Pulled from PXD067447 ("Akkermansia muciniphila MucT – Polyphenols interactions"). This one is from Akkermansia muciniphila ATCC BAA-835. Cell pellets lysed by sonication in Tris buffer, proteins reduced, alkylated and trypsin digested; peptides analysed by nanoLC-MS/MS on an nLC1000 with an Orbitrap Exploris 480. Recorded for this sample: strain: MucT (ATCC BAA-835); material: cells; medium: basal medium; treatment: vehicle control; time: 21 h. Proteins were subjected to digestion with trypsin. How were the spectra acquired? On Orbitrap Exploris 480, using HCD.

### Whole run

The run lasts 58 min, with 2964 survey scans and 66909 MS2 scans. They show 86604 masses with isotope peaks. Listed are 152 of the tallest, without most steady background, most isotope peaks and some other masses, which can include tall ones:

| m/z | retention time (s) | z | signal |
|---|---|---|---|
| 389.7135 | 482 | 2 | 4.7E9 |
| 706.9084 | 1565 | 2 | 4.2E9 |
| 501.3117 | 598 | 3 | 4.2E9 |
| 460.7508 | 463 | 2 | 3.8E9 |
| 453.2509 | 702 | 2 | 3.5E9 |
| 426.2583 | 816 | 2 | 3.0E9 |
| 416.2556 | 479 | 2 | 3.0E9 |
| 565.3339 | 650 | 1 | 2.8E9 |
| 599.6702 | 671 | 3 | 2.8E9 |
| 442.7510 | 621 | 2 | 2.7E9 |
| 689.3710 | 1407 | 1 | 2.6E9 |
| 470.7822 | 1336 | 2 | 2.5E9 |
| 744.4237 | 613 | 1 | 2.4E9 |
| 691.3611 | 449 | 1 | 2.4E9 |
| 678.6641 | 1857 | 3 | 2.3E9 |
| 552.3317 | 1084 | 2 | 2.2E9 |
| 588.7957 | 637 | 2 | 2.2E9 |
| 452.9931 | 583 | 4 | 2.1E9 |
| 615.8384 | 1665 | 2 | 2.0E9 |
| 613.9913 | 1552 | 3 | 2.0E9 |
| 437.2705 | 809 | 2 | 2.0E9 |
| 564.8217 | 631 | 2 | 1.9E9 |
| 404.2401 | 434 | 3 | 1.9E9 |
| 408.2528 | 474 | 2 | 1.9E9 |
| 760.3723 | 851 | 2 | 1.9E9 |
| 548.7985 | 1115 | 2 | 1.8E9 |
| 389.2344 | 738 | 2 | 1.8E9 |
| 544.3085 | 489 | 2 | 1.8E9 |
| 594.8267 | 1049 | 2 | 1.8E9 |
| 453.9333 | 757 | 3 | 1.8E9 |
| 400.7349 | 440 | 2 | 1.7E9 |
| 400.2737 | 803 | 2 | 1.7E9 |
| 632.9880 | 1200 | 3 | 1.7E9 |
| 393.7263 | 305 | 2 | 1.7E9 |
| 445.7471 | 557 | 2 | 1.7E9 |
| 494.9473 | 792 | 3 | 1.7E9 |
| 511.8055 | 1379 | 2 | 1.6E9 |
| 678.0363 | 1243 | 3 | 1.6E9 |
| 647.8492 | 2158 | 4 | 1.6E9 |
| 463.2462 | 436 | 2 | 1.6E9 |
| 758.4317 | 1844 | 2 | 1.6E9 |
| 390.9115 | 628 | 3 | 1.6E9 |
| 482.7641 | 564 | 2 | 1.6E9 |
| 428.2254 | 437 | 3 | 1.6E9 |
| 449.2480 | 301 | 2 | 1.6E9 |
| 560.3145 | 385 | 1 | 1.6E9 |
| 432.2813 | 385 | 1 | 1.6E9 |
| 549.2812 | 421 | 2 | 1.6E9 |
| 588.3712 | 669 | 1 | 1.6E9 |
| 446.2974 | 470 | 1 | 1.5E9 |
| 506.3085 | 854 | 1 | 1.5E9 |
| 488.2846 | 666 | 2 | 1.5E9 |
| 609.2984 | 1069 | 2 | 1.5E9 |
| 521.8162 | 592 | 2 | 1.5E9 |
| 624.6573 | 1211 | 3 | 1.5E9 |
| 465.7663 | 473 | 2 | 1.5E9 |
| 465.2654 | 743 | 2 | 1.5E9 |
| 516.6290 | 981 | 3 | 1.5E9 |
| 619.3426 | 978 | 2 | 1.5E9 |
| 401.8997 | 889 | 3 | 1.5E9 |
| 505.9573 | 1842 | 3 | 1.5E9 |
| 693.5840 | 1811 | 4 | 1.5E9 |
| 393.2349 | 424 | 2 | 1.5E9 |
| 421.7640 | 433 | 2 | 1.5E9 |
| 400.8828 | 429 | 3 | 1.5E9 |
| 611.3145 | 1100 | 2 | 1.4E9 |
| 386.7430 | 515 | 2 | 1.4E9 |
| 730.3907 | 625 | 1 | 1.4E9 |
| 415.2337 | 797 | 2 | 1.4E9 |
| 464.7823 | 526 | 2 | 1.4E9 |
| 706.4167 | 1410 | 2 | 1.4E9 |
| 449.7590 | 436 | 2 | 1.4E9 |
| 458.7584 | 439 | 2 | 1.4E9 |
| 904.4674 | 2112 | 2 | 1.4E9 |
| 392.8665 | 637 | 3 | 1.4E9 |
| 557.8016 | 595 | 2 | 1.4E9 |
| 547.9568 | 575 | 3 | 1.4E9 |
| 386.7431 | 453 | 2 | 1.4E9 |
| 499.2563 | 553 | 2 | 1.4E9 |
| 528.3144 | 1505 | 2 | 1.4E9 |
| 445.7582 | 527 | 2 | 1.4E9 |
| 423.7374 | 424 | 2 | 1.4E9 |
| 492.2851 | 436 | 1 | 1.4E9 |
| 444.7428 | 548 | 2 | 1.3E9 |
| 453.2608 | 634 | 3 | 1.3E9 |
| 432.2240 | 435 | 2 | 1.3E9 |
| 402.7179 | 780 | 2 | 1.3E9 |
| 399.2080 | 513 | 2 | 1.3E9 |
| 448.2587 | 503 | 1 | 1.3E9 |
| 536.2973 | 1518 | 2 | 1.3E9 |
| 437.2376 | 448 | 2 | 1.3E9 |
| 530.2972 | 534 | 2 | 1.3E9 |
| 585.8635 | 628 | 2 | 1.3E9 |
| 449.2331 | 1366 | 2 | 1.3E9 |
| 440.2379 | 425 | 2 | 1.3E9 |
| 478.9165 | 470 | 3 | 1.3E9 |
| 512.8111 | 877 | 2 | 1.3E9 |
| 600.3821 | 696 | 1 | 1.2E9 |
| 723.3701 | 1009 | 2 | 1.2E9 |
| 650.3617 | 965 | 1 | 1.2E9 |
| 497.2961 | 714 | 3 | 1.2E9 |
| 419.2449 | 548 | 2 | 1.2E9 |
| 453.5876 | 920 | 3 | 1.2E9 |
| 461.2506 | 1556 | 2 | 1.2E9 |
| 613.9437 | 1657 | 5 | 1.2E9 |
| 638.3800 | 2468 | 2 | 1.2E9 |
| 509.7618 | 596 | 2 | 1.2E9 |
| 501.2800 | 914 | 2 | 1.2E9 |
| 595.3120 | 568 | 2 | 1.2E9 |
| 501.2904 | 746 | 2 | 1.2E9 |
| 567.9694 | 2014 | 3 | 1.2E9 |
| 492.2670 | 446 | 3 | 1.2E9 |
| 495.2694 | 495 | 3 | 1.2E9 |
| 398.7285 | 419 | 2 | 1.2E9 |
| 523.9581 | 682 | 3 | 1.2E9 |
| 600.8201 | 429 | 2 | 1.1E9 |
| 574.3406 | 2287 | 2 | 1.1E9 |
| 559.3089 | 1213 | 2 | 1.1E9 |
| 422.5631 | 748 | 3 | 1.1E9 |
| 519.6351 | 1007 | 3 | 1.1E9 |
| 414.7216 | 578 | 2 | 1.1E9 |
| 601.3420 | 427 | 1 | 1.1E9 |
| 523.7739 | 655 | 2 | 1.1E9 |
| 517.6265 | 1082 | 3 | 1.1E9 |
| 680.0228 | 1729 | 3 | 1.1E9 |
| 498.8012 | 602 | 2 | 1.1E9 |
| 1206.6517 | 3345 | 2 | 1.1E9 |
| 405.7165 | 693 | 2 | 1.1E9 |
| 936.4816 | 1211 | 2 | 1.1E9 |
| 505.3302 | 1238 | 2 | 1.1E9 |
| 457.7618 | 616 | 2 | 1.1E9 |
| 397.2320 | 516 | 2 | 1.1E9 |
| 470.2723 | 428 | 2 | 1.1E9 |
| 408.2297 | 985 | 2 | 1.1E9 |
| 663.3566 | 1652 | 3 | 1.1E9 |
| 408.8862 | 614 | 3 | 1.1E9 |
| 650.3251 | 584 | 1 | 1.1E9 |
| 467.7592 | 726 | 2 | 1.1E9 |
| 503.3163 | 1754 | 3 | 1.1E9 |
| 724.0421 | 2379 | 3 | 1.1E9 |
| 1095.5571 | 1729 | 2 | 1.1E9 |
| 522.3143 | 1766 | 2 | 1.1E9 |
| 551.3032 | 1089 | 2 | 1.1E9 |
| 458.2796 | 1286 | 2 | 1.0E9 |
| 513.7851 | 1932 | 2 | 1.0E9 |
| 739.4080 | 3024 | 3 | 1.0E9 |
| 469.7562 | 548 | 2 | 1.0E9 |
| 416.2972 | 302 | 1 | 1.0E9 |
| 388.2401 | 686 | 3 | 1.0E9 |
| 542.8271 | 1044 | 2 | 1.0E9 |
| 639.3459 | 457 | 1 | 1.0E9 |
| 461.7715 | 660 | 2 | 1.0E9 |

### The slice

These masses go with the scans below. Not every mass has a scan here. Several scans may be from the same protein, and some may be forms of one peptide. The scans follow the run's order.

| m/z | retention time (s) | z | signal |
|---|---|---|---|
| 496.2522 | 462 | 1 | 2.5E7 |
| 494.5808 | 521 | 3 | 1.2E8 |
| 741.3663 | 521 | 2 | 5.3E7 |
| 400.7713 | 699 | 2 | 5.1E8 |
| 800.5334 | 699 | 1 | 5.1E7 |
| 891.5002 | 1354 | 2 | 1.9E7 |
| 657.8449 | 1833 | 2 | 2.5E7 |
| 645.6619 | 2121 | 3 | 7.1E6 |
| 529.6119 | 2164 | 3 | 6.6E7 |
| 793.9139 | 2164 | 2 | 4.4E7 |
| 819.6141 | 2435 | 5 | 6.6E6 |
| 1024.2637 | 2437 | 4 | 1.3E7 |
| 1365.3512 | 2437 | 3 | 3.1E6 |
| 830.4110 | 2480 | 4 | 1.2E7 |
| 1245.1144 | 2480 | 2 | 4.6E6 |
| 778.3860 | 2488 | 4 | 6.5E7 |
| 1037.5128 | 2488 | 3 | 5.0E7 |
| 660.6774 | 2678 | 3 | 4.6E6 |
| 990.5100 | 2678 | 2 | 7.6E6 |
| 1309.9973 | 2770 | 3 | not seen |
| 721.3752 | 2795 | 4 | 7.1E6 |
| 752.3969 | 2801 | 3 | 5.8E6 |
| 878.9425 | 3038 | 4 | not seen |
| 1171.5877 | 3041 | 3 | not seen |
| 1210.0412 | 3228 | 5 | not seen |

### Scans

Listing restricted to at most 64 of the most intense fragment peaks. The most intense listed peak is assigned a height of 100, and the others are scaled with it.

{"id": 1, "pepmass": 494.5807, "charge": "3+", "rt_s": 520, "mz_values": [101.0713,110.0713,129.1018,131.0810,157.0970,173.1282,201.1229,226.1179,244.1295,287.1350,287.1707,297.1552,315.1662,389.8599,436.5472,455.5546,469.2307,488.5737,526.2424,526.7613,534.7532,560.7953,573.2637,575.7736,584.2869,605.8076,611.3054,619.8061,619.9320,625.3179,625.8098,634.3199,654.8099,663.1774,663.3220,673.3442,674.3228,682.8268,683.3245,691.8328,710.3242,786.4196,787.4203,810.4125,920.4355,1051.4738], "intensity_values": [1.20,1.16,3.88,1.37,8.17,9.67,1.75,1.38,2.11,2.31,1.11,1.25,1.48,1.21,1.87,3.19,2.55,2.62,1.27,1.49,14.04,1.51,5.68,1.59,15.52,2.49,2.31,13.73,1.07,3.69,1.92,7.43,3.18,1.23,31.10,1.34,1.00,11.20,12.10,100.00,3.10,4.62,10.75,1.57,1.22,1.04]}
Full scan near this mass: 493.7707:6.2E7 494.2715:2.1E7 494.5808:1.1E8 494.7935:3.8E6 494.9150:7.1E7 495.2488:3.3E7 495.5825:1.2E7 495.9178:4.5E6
Suggested sequence: VGSAVMARHPGRED (firm, 99%)
Peak labels: 573.26 (y5) | 287.14 (y5++) | 710.32 (y6) | 469.23 (y8++) | 534.75 (y9++) | 584.29 (y10++) | 619.81 (y11++) | 663.32 (y12++) | 691.83 (y13++) | 157.10 (b2) | 244.13 (b3) | 315.17 (b4) | 920.44 (y8-NH3) | 1051.47 (y9-NH3) | 526.24 (y9-NH3++) | 575.77 (y10-NH3++) | 654.81 (y12-NH3++) | 682.83 (y13-H2O++) | 683.32 (y13-NH3++) | 226.12 (b3-H2O) | 297.16 (b4-H2O) | 129.10 (a2) | 287.17 (a4) | 488.57 (parent-H2O+++) | 110.07 (H immonium)

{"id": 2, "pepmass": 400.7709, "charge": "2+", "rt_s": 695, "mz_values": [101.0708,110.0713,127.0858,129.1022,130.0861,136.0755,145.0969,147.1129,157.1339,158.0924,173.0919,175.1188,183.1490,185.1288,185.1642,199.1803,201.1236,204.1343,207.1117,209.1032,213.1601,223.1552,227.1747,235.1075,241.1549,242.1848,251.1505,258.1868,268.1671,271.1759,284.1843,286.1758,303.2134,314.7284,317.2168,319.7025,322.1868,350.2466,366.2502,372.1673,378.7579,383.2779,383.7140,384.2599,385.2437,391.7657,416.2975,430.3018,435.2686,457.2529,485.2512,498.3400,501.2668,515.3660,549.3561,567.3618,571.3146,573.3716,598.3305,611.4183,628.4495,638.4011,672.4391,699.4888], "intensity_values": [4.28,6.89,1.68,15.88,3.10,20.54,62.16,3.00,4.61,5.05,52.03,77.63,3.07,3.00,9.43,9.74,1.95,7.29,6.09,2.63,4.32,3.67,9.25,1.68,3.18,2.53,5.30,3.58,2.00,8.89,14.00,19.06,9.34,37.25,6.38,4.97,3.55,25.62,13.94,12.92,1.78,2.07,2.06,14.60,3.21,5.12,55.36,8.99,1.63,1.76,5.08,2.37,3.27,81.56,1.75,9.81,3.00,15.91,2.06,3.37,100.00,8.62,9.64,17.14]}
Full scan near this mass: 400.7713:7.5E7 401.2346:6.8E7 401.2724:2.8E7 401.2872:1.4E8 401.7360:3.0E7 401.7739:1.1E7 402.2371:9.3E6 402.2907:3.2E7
Suggested sequence: TALVLKR (firm, 99%)
Peak labels: 175.12 (y1) | 303.21 (y2) | 416.30 (y3) | 515.37 (y4) | 258.19 (y4++) | 628.45 (y5) | 314.73 (y5++) | 699.49 (y6) | 350.25 (y6++) | 173.09 (b2) | 286.18 (b3) | 385.24 (b4) | 158.09 (y1-NH3) | 498.34 (y4-NH3) | 611.42 (y5-NH3) | 268.17 (b3-H2O) | 145.10 (a2) | 391.77 (parent-H2O++) | 157.13 (int(AL-CO)) | 185.13 (int(AL)) | 185.16 (int(LV-CO)) | 213.16 (int(LV)) | 242.18 (int(LK))
Further peaks fit a co-eluting peptide: YAHLIGK (2+, m/z 401.23): 147.11 (y1) | 204.13 (y2) | 235.11 (b2) | 317.22 (y3) | 372.17 (b3) | 430.30 (y4) | 485.25 (b4) | 567.36 (y5) | 598.33 (b5) | 638.40 (y6)

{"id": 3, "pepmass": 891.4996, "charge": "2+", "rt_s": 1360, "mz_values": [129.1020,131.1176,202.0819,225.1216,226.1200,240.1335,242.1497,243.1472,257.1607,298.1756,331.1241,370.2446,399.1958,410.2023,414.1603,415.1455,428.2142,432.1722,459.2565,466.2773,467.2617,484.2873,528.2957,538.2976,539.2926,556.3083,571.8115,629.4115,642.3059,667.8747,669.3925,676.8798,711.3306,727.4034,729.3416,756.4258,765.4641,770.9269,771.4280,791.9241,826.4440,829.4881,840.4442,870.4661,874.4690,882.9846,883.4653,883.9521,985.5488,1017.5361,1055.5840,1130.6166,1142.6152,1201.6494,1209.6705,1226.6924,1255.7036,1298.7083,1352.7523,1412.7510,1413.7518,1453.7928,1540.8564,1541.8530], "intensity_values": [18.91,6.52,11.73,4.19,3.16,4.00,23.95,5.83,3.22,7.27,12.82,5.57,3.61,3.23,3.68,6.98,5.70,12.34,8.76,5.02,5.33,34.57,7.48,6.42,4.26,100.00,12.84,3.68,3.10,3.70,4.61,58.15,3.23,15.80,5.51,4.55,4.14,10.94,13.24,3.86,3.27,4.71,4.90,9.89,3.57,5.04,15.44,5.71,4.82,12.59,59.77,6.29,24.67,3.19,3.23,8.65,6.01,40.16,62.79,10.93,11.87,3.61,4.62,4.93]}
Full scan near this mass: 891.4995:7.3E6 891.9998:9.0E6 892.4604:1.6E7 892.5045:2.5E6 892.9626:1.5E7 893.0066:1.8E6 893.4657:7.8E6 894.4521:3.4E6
Suggested sequence: IQKNPALFNSLPPSQK (firm, 99%)
Peak labels: 459.26 (y4) | 556.31 (y5) | 669.39 (y6) | 756.43 (y7) | 870.47 (y8) | 1017.54 (y9) | 1130.62 (y10) | 1201.65 (y11) | 1298.71 (y12) | 1412.75 (y13) | 1540.86 (y14) | 770.93 (y14++) | 242.15 (b2) | 370.24 (b3) | 484.29 (b4) | 765.46 (b7) | 1226.69 (b11) | 129.10 (y1-H2O) | 257.16 (y2-H2O) | 538.30 (y5-H2O) | 826.44 (y15-NH3++) | 225.12 (b2-NH3) | 466.28 (b4-H2O) | 467.26 (b4-NH3) | 1209.67 (b11-NH3) | 882.98 (parent-NH3++) | 243.15 (int(KN)) | 298.18 (int(SLP)) | 410.20 (int(PPSQ)) | 771.43 (y14++ isotope) | 1413.75 (y13 isotope) | 1541.85 (y14 isotope)
Further peaks fit a co-eluting peptide: SNETPLSPEAEKLAAAR (2+, m/z 892.46): 202.08 (b2) | 331.12 (b3) | 432.17 (b4) | 629.41 (y6) | 642.31 (b6) | 729.34 (b7) | 829.49 (y8) | 1055.58 (y10) | 1142.62 (y11) | 1255.70 (y12) | 1352.75 (y13) | 1453.79 (y14)

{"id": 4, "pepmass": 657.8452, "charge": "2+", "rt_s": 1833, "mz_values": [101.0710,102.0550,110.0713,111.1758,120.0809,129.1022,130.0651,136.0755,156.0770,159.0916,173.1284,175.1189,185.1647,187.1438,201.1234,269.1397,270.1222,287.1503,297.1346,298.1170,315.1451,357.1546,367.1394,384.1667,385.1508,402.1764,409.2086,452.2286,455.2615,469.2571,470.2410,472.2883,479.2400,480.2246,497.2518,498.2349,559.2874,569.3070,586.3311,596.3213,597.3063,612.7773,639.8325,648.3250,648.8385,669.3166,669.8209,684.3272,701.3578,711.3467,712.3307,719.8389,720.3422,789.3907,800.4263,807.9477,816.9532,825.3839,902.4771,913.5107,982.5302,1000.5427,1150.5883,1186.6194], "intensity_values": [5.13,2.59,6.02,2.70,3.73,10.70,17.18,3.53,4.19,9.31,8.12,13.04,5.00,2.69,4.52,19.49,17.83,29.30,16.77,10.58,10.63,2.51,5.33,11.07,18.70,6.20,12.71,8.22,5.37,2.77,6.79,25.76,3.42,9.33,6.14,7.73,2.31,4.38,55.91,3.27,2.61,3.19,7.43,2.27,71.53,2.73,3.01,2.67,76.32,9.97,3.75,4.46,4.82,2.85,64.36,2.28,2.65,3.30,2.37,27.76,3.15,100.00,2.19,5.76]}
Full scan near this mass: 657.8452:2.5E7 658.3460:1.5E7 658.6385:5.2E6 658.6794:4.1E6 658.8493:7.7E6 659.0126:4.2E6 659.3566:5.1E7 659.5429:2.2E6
Suggested sequence: QWSLVDNPSLR (firm, 99%)
Peak labels: 175.12 (y1) | 472.29 (y4) | 586.33 (y5) | 701.36 (y6) | 800.43 (y7) | 913.51 (y8) | 1000.54 (y9) | 1186.62 (y10) | 315.15 (b2) | 402.18 (b3) | 455.26 (y4-NH3) | 569.31 (y5-NH3) | 684.33 (y6-NH3) | 982.53 (y9-H2O) | 297.13 (b2-H2O) | 298.12 (b2-NH3) | 384.17 (b3-H2O) | 385.15 (b3-NH3) | 497.25 (b4-H2O) | 498.23 (b4-NH3) | 596.32 (b5-H2O) | 597.31 (b5-NH3) | 711.35 (b6-H2O) | 712.33 (b6-NH3) | 825.38 (b7-H2O) | 101.07 (a1) | 287.15 (a2) | 648.84 (parent-H2O++) | 173.13 (int(SL-CO)) | 201.12 (int(SL)) | 159.09 (W immonium)

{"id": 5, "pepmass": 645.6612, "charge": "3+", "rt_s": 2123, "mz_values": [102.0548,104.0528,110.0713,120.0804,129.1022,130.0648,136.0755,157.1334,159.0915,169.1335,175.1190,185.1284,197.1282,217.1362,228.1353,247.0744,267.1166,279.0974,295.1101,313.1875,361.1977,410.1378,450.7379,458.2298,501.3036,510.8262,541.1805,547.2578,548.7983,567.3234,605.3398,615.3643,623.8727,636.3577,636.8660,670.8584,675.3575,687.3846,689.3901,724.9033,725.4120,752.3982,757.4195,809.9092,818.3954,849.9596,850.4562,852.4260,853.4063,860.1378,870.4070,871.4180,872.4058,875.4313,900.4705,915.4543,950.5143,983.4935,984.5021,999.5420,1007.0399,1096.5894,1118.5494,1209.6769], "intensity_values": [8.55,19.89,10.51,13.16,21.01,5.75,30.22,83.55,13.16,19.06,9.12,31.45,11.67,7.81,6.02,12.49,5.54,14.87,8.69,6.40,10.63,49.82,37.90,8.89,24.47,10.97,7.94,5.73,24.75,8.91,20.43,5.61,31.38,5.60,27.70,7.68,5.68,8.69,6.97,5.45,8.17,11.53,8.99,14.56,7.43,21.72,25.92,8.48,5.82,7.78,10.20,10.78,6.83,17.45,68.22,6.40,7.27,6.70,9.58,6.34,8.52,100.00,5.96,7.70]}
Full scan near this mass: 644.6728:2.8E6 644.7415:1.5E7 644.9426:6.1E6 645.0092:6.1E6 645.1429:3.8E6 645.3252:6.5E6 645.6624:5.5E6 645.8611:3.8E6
Suggested sequence: AIMDYMLPVPQKGEWR with an M+1 precursor (firm, 99%)
Peak labels: 175.12 (y1) | 361.20 (y2) | 547.26 (y4) | 675.36 (y5) | 900.47 (y7) | 450.74 (y7++) | 999.54 (y8) | 1096.59 (y9) | 548.80 (y9++) | 1209.68 (y10) | 605.34 (y10++) | 670.86 (y11++) | 752.40 (y12++) | 809.91 (y13++) | 875.43 (y14++) | 185.13 (b2) | 871.42 (b15-H2O++) | 157.13 (a2) | 169.13 (int(PV-CO)) | 197.13 (int(PV)) | 247.07 (int(MD)) | 267.12 (int(YM-CO)) | 279.10 (int(DY)) | 295.11 (int(YM)) | 410.14 (int(MDY)) | 541.18 (int(MDYM)) | 102.05 (E immonium) | 104.05 (M immonium) | 136.08 (Y immonium) | 159.09 (W immonium)

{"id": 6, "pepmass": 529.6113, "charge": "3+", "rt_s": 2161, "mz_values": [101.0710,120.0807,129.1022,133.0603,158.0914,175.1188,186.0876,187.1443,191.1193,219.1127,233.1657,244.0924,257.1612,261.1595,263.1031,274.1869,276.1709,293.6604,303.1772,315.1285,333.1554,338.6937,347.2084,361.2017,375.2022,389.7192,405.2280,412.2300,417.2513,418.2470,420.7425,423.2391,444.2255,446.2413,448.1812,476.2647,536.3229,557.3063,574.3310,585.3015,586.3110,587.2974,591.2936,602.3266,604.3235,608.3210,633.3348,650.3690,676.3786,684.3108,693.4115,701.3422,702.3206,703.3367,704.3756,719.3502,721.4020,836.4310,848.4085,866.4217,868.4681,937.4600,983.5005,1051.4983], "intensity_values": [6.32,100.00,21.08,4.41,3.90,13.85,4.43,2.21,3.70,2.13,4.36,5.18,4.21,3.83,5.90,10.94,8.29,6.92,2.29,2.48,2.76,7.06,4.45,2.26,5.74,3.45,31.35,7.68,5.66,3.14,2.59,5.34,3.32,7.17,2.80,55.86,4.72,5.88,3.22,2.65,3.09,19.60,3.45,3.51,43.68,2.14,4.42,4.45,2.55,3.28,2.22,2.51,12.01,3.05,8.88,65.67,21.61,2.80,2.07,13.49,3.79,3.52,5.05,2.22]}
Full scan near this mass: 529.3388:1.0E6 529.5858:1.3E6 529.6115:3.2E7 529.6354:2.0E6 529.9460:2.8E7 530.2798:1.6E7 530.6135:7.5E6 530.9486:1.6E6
Suggested sequence: FKFLNAFDQAMVR (firm, 98%)
Peak labels: 175.12 (y1) | 274.19 (y2) | 405.23 (y3) | 476.26 (y4) | 604.32 (y5) | 719.35 (y6) | 866.42 (y7) | 937.46 (y8) | 1051.50 (y9) | 276.17 (b2) | 423.24 (b3) | 536.32 (b4) | 650.37 (b5) | 721.40 (b6) | 361.20 (b6++) | 868.47 (b7) | 983.50 (b8) | 158.09 (y1-NH3) | 257.16 (y2-NH3) | 587.30 (y5-NH3) | 701.34 (y6-H2O) | 702.32 (y6-NH3) | 848.41 (y7-H2O) | 633.33 (b5-NH3) | 704.38 (b6-NH3) | 693.41 (a6) | 186.09 (int(NA)) | 191.12 (int(AF-CO)) | 219.11 (int(AF)) | 233.17 (int(FL-CO)) | 244.09 (int(DQ)) | 261.16 (int(FL)) | 263.10 (int(FD)) | 315.13 (int(DQA)) | 333.16 (int(NAF)) | 375.20 (int(FLN)) | 446.24 (int(FLNA)) | 448.18 (int(NAFD)) | 101.07 (Q immonium) | 120.08 (F immonium)

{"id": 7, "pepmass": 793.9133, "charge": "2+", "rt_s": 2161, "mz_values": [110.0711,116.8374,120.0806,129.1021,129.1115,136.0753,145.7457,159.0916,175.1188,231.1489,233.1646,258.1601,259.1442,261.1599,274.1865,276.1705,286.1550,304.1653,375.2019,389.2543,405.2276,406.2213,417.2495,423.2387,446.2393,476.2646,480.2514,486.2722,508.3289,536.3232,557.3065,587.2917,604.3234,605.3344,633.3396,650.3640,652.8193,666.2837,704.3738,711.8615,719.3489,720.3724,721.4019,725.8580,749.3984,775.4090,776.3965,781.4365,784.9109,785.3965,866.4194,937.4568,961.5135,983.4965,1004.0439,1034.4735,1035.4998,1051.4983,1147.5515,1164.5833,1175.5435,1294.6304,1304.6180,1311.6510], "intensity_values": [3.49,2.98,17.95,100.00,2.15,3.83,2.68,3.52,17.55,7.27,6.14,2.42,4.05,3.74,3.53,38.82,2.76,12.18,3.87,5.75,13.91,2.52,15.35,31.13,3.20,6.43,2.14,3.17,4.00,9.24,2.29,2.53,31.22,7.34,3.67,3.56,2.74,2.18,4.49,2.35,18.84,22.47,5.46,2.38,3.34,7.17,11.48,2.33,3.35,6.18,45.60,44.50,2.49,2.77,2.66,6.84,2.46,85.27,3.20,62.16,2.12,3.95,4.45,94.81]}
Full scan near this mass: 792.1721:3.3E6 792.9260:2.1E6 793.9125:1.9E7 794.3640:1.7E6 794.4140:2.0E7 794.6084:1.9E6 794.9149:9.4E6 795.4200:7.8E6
Same neutral mass as scan 6, in a different charge state and at about the same time. Shared peaks include that scan's y2, y3, y4, y5, y6, y7, y8 and y9.
Suggested sequence: FKFLNAFDQAMVR (firm, 99%)
Peak labels: 175.12 (y1) | 274.19 (y2) | 405.23 (y3) | 476.26 (y4) | 604.32 (y5) | 719.35 (y6) | 866.42 (y7) | 937.46 (y8) | 1051.50 (y9) | 1164.58 (y10) | 1311.65 (y11) | 720.37 (y12++) | 276.17 (b2) | 423.24 (b3) | 536.32 (b4) | 650.36 (b5) | 721.40 (b6) | 983.50 (b8) | 587.29 (y5-NH3) | 1034.47 (y9-NH3) | 1147.55 (y10-NH3) | 1294.63 (y11-NH3) | 711.86 (y12-NH3++) | 258.16 (b2-H2O) | 259.14 (b2-NH3) | 633.34 (b5-NH3) | 704.37 (b6-NH3) | 508.33 (a4) | 784.91 (parent-H2O++) | 785.40 (parent-NH3++) | 233.16 (int(FL-CO)) | 261.16 (int(FL)) | 375.20 (int(FLN)) | 389.25 (int(KFL)) | 446.24 (int(FLNA)) | 120.08 (F immonium)

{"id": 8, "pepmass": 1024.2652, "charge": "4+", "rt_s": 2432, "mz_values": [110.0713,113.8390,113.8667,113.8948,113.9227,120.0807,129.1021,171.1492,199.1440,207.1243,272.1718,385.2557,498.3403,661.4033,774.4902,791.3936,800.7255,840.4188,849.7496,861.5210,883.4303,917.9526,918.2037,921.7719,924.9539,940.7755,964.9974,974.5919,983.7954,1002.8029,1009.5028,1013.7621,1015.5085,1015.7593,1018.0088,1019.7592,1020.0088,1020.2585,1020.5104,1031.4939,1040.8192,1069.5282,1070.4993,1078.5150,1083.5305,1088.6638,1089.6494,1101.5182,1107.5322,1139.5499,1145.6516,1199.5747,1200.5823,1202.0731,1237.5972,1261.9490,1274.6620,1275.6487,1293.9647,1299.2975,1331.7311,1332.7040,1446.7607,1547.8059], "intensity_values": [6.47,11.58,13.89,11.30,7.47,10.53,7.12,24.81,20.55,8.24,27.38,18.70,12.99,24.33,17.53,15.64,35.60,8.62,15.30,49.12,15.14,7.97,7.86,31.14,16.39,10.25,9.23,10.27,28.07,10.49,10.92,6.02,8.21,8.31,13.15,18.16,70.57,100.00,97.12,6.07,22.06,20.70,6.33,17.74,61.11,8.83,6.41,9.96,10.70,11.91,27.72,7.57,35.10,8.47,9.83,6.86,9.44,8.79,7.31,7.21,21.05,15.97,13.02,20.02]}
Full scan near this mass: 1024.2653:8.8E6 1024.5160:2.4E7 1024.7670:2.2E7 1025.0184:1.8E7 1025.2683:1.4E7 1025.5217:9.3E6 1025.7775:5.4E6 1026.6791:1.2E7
Suggested sequence: VVLDTDNARFGGFGRQDVSMPHFTDGEGNLSLYLLPR (firm, 99%)
Peak labels: 272.17 (y2) | 385.26 (y3) | 498.34 (y4) | 661.40 (y5) | 774.49 (y6) | 861.52 (y7) | 974.59 (y8) | 1088.66 (y9) | 1145.65 (y10) | 1331.73 (y12) | 1446.76 (y13) | 1547.81 (y14) | 965.00 (y17++) | 1299.30 (y35+++) | 199.14 (b2) | 924.95 (b17++) | 1018.01 (b19++) | 1083.53 (b20++) | 1200.58 (b22++) | 800.73 (b22+++) | 849.75 (b23+++) | 883.43 (b24+++) | 921.77 (b25+++) | 940.78 (b26+++) | 983.80 (b27+++) | 1002.80 (b28+++) | 1040.82 (b29+++) | 1078.52 (b30+++) | 1107.53 (b31+++) | 1199.57 (b33+++) | 1009.50 (b19-NH3++) | 171.15 (a2) | 1019.76 (parent-H2O++++) | 1020.01 (parent-NH3++++) | 110.07 (H immonium) | 120.08 (F immonium) | 1020.26 (parent-NH3++++ isotope) | 1020.51 (parent-NH3++++ 2nd isotope)

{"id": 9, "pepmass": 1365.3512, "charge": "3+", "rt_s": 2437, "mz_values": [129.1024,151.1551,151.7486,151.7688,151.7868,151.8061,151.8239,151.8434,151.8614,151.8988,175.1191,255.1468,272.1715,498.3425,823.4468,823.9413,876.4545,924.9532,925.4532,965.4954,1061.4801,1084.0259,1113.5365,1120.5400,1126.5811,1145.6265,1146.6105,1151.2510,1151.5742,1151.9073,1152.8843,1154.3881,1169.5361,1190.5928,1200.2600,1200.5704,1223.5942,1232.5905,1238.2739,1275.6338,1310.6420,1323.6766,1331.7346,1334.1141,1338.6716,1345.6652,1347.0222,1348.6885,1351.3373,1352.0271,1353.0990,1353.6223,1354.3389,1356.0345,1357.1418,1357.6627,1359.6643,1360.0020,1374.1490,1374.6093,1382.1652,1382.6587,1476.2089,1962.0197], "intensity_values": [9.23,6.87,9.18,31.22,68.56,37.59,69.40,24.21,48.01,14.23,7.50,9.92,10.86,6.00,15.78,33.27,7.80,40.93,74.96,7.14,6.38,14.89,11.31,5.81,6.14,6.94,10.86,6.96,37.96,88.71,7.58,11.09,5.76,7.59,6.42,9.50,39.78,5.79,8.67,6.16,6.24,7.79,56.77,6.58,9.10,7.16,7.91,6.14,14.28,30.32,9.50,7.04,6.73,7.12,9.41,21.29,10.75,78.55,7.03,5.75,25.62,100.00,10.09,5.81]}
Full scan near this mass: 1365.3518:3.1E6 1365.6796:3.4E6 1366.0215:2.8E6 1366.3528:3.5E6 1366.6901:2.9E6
Same neutral mass as scan 8, in a different charge state and at about the same time. Shared peaks include that scan's b17++, b22++, y2, y4 and y12.
Suggested sequence: VVLDTDNARFGGFGRQDVSMPHFTDGEGNLSLYLLPR (tentative, 60%)
Peak labels: 175.12 (y1) | 272.17 (y2) | 498.34 (y4) | 1331.73 (y12) | 924.95 (b17++) | 1200.57 (b22++) | 1382.17 (b25++) | 255.15 (y2-NH3) | 1359.66 (parent-NH3+++) | 925.45 (b17++ isotope)

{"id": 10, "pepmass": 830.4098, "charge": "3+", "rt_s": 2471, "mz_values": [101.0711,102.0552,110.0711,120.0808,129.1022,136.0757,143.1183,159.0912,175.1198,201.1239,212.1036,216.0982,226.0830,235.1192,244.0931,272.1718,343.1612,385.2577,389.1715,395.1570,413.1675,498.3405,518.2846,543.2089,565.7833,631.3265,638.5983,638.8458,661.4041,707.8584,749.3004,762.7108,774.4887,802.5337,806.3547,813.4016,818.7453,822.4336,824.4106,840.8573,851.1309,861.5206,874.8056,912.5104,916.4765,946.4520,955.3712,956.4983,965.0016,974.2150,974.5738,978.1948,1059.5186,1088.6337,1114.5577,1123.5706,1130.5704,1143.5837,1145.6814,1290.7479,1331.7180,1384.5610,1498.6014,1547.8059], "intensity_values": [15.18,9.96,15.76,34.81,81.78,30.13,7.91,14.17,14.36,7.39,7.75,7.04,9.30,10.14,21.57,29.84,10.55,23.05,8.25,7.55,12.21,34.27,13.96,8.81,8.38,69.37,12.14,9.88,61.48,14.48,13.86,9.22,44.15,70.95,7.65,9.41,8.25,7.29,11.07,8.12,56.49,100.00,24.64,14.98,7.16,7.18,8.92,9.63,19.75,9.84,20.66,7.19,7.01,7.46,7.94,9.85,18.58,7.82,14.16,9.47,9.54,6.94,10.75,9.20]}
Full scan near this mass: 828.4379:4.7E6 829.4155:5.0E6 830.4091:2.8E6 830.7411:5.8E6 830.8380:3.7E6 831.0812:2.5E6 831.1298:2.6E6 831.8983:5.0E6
Against scan 8, this peptide measures about 1604.82 Da lighter. The peaks in common include scan 8's y2, y3, y4, y5, y6, y7, y14 and y17++.
Suggested sequence: QDVSMPHFTDGEGNLSLYLLPR (firm, 99%)
Peak labels: 175.12 (y1) | 272.17 (y2) | 385.26 (y3) | 498.34 (y4) | 661.40 (y5) | 774.49 (y6) | 861.52 (y7) | 1145.68 (y10) | 1547.81 (y14) | 916.48 (y16++) | 965.00 (y17++) | 1123.57 (y20++) | 244.09 (b2) | 343.16 (b3) | 1114.56 (y20-H2O++) | 226.08 (b2-H2O) | 413.17 (b4-NH3) | 389.17 (b7-H2O++) | 1384.56 (b13-NH3) | 1498.60 (b14-NH3) | 749.30 (b14-H2O++) | 101.07 (a1) | 216.10 (a2) | 824.41 (parent-H2O+++) | 201.12 (int(LS)) | 235.12 (int(PH)) | 102.06 (E immonium) | 110.07 (H immonium) | 120.08 (F immonium) | 136.08 (Y immonium)

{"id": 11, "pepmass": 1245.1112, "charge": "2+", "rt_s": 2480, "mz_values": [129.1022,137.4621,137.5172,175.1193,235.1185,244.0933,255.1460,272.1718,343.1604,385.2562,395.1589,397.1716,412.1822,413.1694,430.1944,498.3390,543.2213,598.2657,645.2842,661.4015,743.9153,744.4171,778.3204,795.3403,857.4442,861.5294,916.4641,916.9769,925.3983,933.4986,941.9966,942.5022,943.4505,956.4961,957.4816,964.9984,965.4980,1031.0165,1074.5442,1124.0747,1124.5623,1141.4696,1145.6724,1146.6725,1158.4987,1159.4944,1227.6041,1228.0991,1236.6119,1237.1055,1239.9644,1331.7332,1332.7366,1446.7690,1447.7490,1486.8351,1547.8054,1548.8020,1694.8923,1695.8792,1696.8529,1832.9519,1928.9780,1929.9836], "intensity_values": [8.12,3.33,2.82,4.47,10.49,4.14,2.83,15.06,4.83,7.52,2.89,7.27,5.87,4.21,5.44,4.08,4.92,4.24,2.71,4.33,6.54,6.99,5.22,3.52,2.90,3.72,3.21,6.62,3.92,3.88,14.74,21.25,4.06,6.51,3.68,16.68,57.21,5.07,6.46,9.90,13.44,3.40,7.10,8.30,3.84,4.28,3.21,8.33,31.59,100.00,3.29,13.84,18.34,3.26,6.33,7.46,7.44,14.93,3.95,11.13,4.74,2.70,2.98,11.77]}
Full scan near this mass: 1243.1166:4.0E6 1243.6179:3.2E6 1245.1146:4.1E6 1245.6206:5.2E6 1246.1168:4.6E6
Same neutral mass as scan 10, in a different charge state and at about the same time. Recurring here: that scan's y3, y4, y5, y7, y10, y14, y16++ and y17++.
Suggested sequence: QDVSMPHFTDGEGNLSLYLLPR (firm, 99%)
Peak labels: 175.12 (y1) | 272.17 (y2) | 385.26 (y3) | 498.34 (y4) | 661.40 (y5) | 861.53 (y7) | 1145.67 (y10) | 1331.73 (y12) | 1446.77 (y13) | 1547.81 (y14) | 1694.89 (y15) | 916.46 (y16++) | 1928.98 (y17) | 965.00 (y17++) | 244.09 (b2) | 343.16 (b3) | 430.19 (b4) | 795.34 (b7) | 1158.50 (b10) | 255.15 (y2-NH3) | 956.50 (y17-NH3++) | 412.18 (b4-H2O) | 413.17 (b4-NH3) | 543.22 (b5-H2O) | 778.32 (b7-NH3) | 925.40 (b8-NH3) | 1141.47 (b10-NH3) | 1236.61 (parent-NH3++) | 598.27 (int(PHFTD)) | 1146.67 (y10 isotope) | 1159.49 (b10 isotope) | 1332.74 (y12 isotope)

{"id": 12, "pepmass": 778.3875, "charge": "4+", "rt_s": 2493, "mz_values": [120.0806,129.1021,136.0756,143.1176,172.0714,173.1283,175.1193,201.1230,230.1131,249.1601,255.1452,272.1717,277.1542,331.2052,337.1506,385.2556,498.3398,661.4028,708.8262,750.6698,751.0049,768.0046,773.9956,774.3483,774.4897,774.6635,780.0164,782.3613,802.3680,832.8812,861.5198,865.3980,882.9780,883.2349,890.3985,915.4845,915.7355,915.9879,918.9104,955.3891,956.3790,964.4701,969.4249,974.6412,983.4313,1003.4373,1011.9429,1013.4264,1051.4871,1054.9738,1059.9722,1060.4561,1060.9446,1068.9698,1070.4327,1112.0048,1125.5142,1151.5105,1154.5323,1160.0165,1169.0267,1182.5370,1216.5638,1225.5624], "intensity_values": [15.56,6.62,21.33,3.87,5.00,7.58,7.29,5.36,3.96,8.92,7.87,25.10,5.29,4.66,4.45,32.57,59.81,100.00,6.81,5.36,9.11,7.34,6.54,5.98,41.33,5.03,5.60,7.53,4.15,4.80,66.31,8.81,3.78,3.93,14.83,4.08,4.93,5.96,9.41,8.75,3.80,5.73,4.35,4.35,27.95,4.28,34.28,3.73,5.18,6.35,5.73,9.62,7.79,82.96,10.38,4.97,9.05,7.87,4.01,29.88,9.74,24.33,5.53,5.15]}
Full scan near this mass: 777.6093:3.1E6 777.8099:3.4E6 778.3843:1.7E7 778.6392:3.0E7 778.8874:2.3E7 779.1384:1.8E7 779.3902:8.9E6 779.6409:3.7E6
Relative to scan 11, the neutral mass is about 621.31 Da heavier. Shared peaks include that scan's y1, y2, y3, y4, y5 and y7. Moved by the same mass: that scan's b2 to 865.40 (b8 here), b3 to 964.47 (b9 here), b4 to 1051.49 (b10 here).
Suggested sequence: FGGFGRQDVSMPHFTDGEGNLSLYLLPR (firm, 99%)
Peak labels: 175.12 (y1) | 272.17 (y2) | 385.26 (y3) | 498.34 (y4) | 661.40 (y5) | 331.21 (y5++) | 774.49 (y6) | 861.52 (y7) | 865.40 (b8) | 964.47 (b9) | 1051.49 (b10) | 1182.54 (b11) | 708.83 (b13++) | 782.36 (b14++) | 832.88 (b15++) | 890.40 (b16++) | 918.91 (b17++) | 983.43 (b18++) | 1011.94 (b19++) | 1068.97 (b20++) | 1125.51 (b21++) | 750.67 (b21+++) | 1169.03 (b22++) | 1225.56 (b23++) | 255.15 (y2-NH3) | 1003.44 (b19-NH3++) | 1060.46 (b20-NH3++) | 1160.02 (b22-H2O++) | 1216.56 (b23-H2O++) | 172.07 (int(GN)) | 173.13 (int(LS-CO)) | 201.12 (int(LS)) | 249.16 (int(LY-CO)) | 277.15 (int(LY)) | 120.08 (F immonium) | 136.08 (Y immonium) | 751.00 (b21+++ isotope)

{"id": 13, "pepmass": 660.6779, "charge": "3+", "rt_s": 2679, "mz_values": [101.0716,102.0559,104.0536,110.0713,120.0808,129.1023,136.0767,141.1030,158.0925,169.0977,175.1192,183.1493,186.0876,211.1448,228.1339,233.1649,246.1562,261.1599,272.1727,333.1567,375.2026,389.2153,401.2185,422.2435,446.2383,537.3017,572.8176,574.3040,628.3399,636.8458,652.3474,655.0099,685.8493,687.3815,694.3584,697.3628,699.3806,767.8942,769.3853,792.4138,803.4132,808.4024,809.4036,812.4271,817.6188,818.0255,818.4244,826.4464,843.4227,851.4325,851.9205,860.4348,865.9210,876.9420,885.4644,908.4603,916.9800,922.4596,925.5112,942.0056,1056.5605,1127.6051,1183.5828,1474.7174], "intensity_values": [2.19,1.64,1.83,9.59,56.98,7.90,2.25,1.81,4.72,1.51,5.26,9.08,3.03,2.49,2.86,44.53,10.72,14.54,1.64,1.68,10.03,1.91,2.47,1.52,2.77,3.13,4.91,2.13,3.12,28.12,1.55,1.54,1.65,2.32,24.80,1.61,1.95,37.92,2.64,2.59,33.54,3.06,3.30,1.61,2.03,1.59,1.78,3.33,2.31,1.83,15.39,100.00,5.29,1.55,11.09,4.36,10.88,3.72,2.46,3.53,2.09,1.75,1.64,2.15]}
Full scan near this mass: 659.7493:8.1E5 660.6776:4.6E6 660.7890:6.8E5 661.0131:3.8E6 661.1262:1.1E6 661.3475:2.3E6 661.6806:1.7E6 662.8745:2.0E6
Suggested sequence: FLNAFDQAMVRLAQEAR (firm, 99%)
Peak labels: 175.12 (y1) | 246.16 (y2) | 687.38 (y6) | 422.24 (y7++) | 537.30 (y9++) | 572.82 (y10++) | 636.85 (y11++) | 694.36 (y12++) | 767.89 (y13++) | 860.43 (y15++) | 916.98 (y16++) | 261.16 (b2) | 375.20 (b3) | 446.24 (b4) | 803.41 (b14++) | 158.09 (y1-NH3) | 826.45 (y7-NH3) | 1056.56 (y9-NH3) | 1127.61 (y10-NH3) | 685.85 (y12-NH3++) | 851.43 (y15-H2O++) | 851.92 (y15-NH3++) | 908.46 (y16-NH3++) | 233.16 (a2) | 186.09 (int(NA)) | 228.13 (int(LN)) | 333.16 (int(NAF)) | 101.07 (Q immonium) | 102.06 (E immonium) | 104.05 (M immonium) | 120.08 (F immonium)

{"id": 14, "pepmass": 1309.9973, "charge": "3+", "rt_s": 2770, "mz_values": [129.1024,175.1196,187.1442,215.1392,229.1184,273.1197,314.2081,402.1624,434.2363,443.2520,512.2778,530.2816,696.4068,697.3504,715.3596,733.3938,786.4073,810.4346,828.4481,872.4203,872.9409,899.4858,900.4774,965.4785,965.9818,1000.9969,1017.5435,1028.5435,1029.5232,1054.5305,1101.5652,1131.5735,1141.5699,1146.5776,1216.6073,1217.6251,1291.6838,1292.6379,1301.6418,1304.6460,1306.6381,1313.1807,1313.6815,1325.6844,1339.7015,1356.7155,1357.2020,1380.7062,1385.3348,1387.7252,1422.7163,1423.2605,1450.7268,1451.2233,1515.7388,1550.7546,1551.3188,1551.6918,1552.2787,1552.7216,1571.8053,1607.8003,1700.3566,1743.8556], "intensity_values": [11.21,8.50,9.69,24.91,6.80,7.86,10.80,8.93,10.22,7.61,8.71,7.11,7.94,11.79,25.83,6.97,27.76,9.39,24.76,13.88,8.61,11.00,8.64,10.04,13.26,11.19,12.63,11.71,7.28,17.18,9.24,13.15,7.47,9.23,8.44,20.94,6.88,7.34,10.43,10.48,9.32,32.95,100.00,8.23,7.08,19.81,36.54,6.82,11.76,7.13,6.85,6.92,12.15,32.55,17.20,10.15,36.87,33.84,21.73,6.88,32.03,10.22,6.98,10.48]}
Suggested sequence: TLVESGQIAEGMSPPAVFLAWGDPSAVAEGNLNGKSATR (firm, 99%)
Peak labels: 175.12 (y1) | 434.24 (y4) | 733.39 (y7) | 1017.54 (y10) | 1146.58 (y11) | 1217.63 (y12) | 1387.73 (y14) | 1571.81 (y16) | 786.41 (y16++) | 1743.86 (y18) | 872.42 (y18++) | 965.48 (y19++) | 1001.00 (y20++) | 1313.18 (y26++) | 1356.72 (y27++) | 1450.73 (y29++) | 1550.75 (y31++) | 215.14 (b2) | 314.21 (b3) | 443.25 (b4) | 530.28 (b5) | 715.36 (b7) | 828.45 (b8) | 899.49 (b9) | 1028.54 (b10) | 1216.61 (b12) | 1304.65 (y26-NH3++) | 512.28 (b5-H2O) | 697.35 (b7-H2O) | 810.43 (b8-H2O) | 187.14 (a2) | 229.12 (int(VE)) | 273.12 (int(SGQ)) | 402.16 (int(ESGQ)) | 965.98 (y19++ isotope) | 1313.68 (y26++ isotope) | 1451.22 (y29++ isotope)

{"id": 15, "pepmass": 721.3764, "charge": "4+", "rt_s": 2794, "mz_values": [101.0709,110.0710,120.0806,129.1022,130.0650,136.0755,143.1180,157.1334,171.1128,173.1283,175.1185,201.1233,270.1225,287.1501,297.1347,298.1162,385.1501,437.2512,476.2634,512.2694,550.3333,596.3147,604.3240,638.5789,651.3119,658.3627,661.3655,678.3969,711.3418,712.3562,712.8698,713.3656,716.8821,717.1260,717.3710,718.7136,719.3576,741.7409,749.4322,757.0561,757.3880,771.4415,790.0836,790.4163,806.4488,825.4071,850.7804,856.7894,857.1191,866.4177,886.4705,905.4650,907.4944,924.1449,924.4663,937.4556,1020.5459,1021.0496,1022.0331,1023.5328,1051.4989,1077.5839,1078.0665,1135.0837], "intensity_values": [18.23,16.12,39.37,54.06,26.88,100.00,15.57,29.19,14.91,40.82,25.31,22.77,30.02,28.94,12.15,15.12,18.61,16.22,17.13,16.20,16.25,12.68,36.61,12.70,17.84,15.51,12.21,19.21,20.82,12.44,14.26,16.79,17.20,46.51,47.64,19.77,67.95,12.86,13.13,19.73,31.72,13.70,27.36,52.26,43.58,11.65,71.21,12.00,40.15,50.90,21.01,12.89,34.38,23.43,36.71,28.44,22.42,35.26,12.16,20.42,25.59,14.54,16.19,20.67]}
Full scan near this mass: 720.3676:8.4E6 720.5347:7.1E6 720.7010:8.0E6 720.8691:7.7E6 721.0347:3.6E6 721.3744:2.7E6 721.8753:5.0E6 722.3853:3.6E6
Against scan 6, this peptide measures about 1295.66 Da heavier. The peaks in common include scan 6's y1, y4, y5, y6, y7, y8 and y9.
Suggested sequence: QWSLVDNPSLRFKFLNAFDQAMVR (firm, 99%)
Peak labels: 175.12 (y1) | 476.26 (y4) | 604.32 (y5) | 719.36 (y6) | 866.42 (y7) | 937.46 (y8) | 1051.50 (y9) | 1020.55 (y17++) | 718.71 (y18+++) | 1135.08 (y19++) | 757.06 (y19+++) | 790.08 (y20+++) | 856.79 (y22+++) | 297.13 (b2-H2O) | 298.12 (b2-NH3) | 385.15 (b3-NH3) | 596.31 (b5-H2O) | 711.34 (b6-H2O) | 713.37 (b12-H2O++) | 907.49 (b15-H2O++) | 101.07 (a1) | 287.15 (a2) | 717.13 (parent-NH3++++) | 120.08 (F immonium) | 717.37 (parent-NH3++++ isotope) | 757.39 (y19+++ isotope) | 790.42 (y20+++ isotope) | 1021.05 (y17++ isotope)
Further peaks fit a co-eluting peptide: AIDTLKLEGDEATGAQIVYR (3+, m/z 721.72): 437.25 (y3) | 550.33 (y4) | 678.40 (y5) | 749.43 (y6) | 806.45 (y7)

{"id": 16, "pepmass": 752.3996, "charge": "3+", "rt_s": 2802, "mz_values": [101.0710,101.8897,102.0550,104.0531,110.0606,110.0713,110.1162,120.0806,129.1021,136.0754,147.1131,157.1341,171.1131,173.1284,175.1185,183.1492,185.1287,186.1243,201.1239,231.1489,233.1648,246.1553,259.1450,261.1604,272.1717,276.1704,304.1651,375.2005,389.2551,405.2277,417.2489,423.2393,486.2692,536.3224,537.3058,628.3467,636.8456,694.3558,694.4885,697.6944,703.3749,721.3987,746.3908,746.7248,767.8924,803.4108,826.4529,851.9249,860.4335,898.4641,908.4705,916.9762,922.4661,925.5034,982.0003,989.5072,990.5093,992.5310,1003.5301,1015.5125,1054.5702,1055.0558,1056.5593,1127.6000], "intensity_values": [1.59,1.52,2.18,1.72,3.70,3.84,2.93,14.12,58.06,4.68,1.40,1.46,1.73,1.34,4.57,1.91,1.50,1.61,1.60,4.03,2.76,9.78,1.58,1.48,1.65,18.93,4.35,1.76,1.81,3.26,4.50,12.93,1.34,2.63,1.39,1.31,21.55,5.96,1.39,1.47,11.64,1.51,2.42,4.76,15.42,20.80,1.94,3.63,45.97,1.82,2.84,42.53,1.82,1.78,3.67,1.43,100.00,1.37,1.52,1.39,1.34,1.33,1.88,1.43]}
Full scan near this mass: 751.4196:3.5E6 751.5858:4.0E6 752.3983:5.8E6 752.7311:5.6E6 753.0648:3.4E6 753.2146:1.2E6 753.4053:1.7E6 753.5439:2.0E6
Relative to scan 13, this peptide measures about 275.17 Da heavier. The peaks in common include that scan's y1, y2, y11++, y12++, y13++, y15++ and y16++. Moved by the same mass: that scan's b2 to 536.32 (b4 here), b4 to 721.40 (b6 here).
Suggested sequence: FKFLNAFDQAMVRLAQEAR (firm, 99%)
Peak labels: 175.12 (y1) | 246.16 (y2) | 375.20 (y3) | 636.85 (y11++) | 694.36 (y12++) | 767.89 (y13++) | 803.41 (y14++) | 860.43 (y15++) | 916.98 (y16++) | 990.51 (y17++) | 703.37 (y18+++) | 276.17 (b2) | 423.24 (b3) | 536.32 (b4) | 721.40 (b6) | 826.45 (y7-NH3) | 1056.56 (y9-NH3) | 1127.60 (y10-NH3) | 851.92 (y15-NH3++) | 982.00 (y17-NH3++) | 259.15 (b2-NH3) | 405.23 (b3-H2O) | 746.39 (parent-H2O+++) | 746.72 (parent-NH3+++) | 157.13 (int(LA-CO)) | 185.13 (int(LA)) | 233.16 (int(FL-CO)) | 261.16 (int(FL)) | 389.26 (int(KFL)) | 101.07 (Q immonium) | 102.06 (E immonium) | 104.05 (M immonium) | 120.08 (F immonium)

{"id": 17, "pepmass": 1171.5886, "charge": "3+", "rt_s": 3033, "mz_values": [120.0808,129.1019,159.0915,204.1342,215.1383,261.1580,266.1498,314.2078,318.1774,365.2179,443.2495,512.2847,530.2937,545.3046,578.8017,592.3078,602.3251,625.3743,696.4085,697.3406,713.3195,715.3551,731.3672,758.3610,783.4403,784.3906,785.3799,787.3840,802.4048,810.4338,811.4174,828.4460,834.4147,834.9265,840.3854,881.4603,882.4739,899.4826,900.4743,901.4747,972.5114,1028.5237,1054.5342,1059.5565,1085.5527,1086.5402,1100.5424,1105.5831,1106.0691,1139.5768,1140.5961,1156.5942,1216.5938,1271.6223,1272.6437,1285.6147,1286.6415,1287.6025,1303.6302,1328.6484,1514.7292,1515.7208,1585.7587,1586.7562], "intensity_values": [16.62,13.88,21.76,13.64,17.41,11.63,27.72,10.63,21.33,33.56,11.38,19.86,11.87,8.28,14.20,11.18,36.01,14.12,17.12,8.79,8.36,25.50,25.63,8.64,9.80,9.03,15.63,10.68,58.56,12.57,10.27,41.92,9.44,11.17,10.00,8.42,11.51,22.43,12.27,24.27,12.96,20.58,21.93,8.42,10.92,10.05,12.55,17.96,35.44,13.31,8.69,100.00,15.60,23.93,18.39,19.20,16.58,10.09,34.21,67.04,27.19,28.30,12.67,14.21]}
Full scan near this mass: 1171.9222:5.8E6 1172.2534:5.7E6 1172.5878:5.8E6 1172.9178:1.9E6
Against scan 14, this peptide measures about 415.23 Da lighter. The peaks in common include scan 14's b2, b3, b4, b7, b8, b9, b10 and b12. Moved by the same mass: scan 14's y10 to 602.33 (y6 here), y11 to 731.37 (y7 here), y12 to 802.40 (y8 here), y14 to 972.51 (y10 here), y16 to 1156.59 (y12 here).
Suggested sequence: TLVESGQIAEGMSPPAVFLAWGDPSAVAEGNLNGK (firm, 99%)
Peak labels: 204.13 (y2) | 318.18 (y3) | 545.30 (y5) | 602.33 (y6) | 731.37 (y7) | 802.40 (y8) | 901.47 (y9) | 972.51 (y10) | 1156.59 (y12) | 578.80 (y12++) | 1271.62 (y13) | 1328.65 (y14) | 1514.73 (y15) | 1585.76 (y16) | 215.14 (b2) | 314.21 (b3) | 443.25 (b4) | 715.36 (b7) | 828.45 (b8) | 899.48 (b9) | 1028.52 (b10) | 1085.55 (b11) | 1216.59 (b12) | 1303.63 (b13) | 129.10 (y1-H2O) | 784.39 (y8-H2O) | 785.38 (y8-NH3) | 1139.58 (y12-NH3) | 810.43 (b8-H2O) | 811.42 (b8-NH3) | 1285.61 (b13-H2O) | 261.16 (int(FL)) | 266.15 (int(PPA)) | 365.22 (int(PPAV)) | 512.28 (int(PPAVF)) | 625.37 (int(PPAVFL)) | 120.08 (F immonium) | 159.09 (W immonium) | 1515.72 (y15 isotope) | 1586.76 (y16 isotope)

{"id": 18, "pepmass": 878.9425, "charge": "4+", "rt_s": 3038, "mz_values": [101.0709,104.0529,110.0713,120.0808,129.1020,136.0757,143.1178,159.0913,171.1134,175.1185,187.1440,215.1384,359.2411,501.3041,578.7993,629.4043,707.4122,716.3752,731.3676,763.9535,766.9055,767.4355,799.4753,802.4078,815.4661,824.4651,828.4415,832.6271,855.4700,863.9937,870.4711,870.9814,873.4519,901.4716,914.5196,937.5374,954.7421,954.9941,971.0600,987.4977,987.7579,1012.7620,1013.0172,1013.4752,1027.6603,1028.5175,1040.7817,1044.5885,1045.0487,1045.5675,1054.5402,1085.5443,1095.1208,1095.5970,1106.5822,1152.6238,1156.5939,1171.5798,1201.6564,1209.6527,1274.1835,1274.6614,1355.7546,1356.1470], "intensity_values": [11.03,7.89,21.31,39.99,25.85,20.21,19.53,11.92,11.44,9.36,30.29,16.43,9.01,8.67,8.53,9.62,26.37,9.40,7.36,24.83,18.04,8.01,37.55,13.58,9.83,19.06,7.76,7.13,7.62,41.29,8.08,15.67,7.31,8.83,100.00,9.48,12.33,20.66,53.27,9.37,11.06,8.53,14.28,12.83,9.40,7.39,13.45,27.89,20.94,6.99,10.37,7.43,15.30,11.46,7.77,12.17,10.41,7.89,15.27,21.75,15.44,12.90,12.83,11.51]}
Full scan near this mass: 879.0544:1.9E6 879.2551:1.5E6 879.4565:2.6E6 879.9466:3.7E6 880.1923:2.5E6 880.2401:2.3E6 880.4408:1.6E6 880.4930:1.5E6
Same neutral mass as scan 17, in a different charge state and at about the same time. Shared peaks include that scan's b8, b10, b11, y7, y8, y9, y12 and y12++.
Suggested sequence: TLVESGQIAEGMSPPAVFLAWGDPSAVAEGNLNGK (tentative, 60%)
Peak labels: 731.37 (y7) | 802.41 (y8) | 901.47 (y9) | 1156.59 (y12) | 578.80 (y12++) | 215.14 (b2) | 828.44 (b8) | 1028.52 (b10) | 1085.54 (b11) | 129.10 (y1-H2O) | 187.14 (a2) | 1171.58 (parent+++) | 101.07 (Q immonium) | 104.05 (M immonium) | 120.08 (F immonium) | 159.09 (W immonium)

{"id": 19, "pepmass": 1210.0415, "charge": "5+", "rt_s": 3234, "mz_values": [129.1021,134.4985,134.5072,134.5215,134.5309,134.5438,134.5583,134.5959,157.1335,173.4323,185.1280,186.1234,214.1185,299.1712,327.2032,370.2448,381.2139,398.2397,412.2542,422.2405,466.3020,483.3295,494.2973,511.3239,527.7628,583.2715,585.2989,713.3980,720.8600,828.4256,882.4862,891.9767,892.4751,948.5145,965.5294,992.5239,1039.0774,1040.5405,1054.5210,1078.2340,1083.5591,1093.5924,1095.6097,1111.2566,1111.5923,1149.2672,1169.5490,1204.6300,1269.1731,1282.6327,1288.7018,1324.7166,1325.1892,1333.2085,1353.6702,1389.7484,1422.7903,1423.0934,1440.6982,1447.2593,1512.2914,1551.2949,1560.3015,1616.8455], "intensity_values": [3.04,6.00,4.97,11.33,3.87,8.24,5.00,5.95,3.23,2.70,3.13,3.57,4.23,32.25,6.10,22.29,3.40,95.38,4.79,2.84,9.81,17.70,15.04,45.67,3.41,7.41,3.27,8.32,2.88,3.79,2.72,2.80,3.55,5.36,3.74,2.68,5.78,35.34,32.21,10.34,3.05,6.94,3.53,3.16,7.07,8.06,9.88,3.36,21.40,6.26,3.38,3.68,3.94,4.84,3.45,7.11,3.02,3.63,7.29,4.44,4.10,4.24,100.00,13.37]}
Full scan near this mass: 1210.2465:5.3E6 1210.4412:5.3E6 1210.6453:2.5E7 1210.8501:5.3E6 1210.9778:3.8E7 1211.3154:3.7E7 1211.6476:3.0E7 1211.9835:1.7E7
Suggested sequence: not identified
Several fragments fit a peptide of similar m/z: ALNVLPEDLQPFQKGLIAEISALDPEDKYGFAK (3+, m/z 1210.64): 185.13 (b2) | 299.17 (b3) | 398.24 (b4) | 422.24 (y4) | 511.32 (b5) | 585.30 (y5) | 713.40 (y6) | 828.43 (y7) | 965.53 (b9) | 1054.52 (y9) | 1093.59 (b10) | 1169.55 (y10) | 1282.63 (y11) | 1353.67 (y12) | 1440.70 (y13)

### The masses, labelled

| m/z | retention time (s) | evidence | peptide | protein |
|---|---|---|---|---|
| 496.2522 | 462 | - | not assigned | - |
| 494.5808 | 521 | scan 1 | VGSAVMARHPGRED | 1,4-alpha-glucan branching enzyme (B2UML3) |
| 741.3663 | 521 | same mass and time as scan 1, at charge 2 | VGSAVMARHPGRED | 1,4-alpha-glucan branching enzyme (B2UML3) |
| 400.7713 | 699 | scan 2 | TALVLKR | 1,4-alpha-glucan branching enzyme (B2UML3) |
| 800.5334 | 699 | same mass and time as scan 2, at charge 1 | TALVLKR | 1,4-alpha-glucan branching enzyme (B2UML3) |
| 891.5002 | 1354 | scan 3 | IQKNPALFNSLPPSQK | Uncharacterized protein (A0A2N8ITX9) |
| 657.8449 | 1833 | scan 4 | QWSLVDNPSLR | 1,4-alpha-glucan branching enzyme (B2UML3) |
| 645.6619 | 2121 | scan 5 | AIMDYMLPVPQKGEWR with an M+1 precursor | 1,4-alpha-glucan branching enzyme (B2UML3) |
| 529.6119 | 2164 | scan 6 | FKFLNAFDQAMVR | 1,4-alpha-glucan branching enzyme (B2UML3) |
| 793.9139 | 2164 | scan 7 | FKFLNAFDQAMVR | 1,4-alpha-glucan branching enzyme (B2UML3) |
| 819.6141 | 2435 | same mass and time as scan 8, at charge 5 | VVLDTDNARFGGFGRQDVSMPHFTDGEGNLSLYLLPR | 1,4-alpha-glucan branching enzyme (B2UML3) |
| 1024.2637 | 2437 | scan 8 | VVLDTDNARFGGFGRQDVSMPHFTDGEGNLSLYLLPR | 1,4-alpha-glucan branching enzyme (B2UML3) |
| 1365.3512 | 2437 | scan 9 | VVLDTDNARFGGFGRQDVSMPHFTDGEGNLSLYLLPR (uncertain) | 1,4-alpha-glucan branching enzyme (B2UML3), if the peptide is right |
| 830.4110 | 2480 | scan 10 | QDVSMPHFTDGEGNLSLYLLPR | 1,4-alpha-glucan branching enzyme (B2UML3) |
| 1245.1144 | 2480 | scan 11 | QDVSMPHFTDGEGNLSLYLLPR | 1,4-alpha-glucan branching enzyme (B2UML3) |
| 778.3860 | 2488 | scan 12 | FGGFGRQDVSMPHFTDGEGNLSLYLLPR | 1,4-alpha-glucan branching enzyme (B2UML3) |
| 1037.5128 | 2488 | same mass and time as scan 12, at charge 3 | FGGFGRQDVSMPHFTDGEGNLSLYLLPR | 1,4-alpha-glucan branching enzyme (B2UML3) |
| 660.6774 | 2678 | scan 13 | FLNAFDQAMVRLAQEAR | 1,4-alpha-glucan branching enzyme (B2UML3) |
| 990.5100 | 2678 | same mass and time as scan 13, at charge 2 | FLNAFDQAMVRLAQEAR | 1,4-alpha-glucan branching enzyme (B2UML3) |
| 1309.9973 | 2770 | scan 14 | TLVESGQIAEGMSPPAVFLAWGDPSAVAEGNLNGKSATR | Uncharacterized protein (A0A2N8ITX9) |
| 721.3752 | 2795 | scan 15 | QWSLVDNPSLRFKFLNAFDQAMVR | 1,4-alpha-glucan branching enzyme (B2UML3) |
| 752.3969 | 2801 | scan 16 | FKFLNAFDQAMVRLAQEAR | 1,4-alpha-glucan branching enzyme (B2UML3) |
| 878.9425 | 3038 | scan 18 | TLVESGQIAEGMSPPAVFLAWGDPSAVAEGNLNGK (uncertain) | Uncharacterized protein (A0A2N8ITX9), if the peptide is right |
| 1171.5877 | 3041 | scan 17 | TLVESGQIAEGMSPPAVFLAWGDPSAVAEGNLNGK | Uncharacterized protein (A0A2N8ITX9) |
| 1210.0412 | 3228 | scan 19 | not assigned | - |

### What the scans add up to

- Scans 1, 2, 4, 5, 6, 7, 8, 10, 11, 12, 13, 15 and 16: 11 peptides of 1,4-alpha-glucan branching enzyme (Amuc_1751, B2UML3). These scans cover residues 539-568 and 605-678 of its 678 residues. Scan 9 may belong here too.
- Scans 3, 14 and 17: 3 peptides of Uncharacterized protein (CXT95_07790, A0A2N8ITX9). These scans cover residues 30-84 of its 150 residues. Scan 18 may belong here too.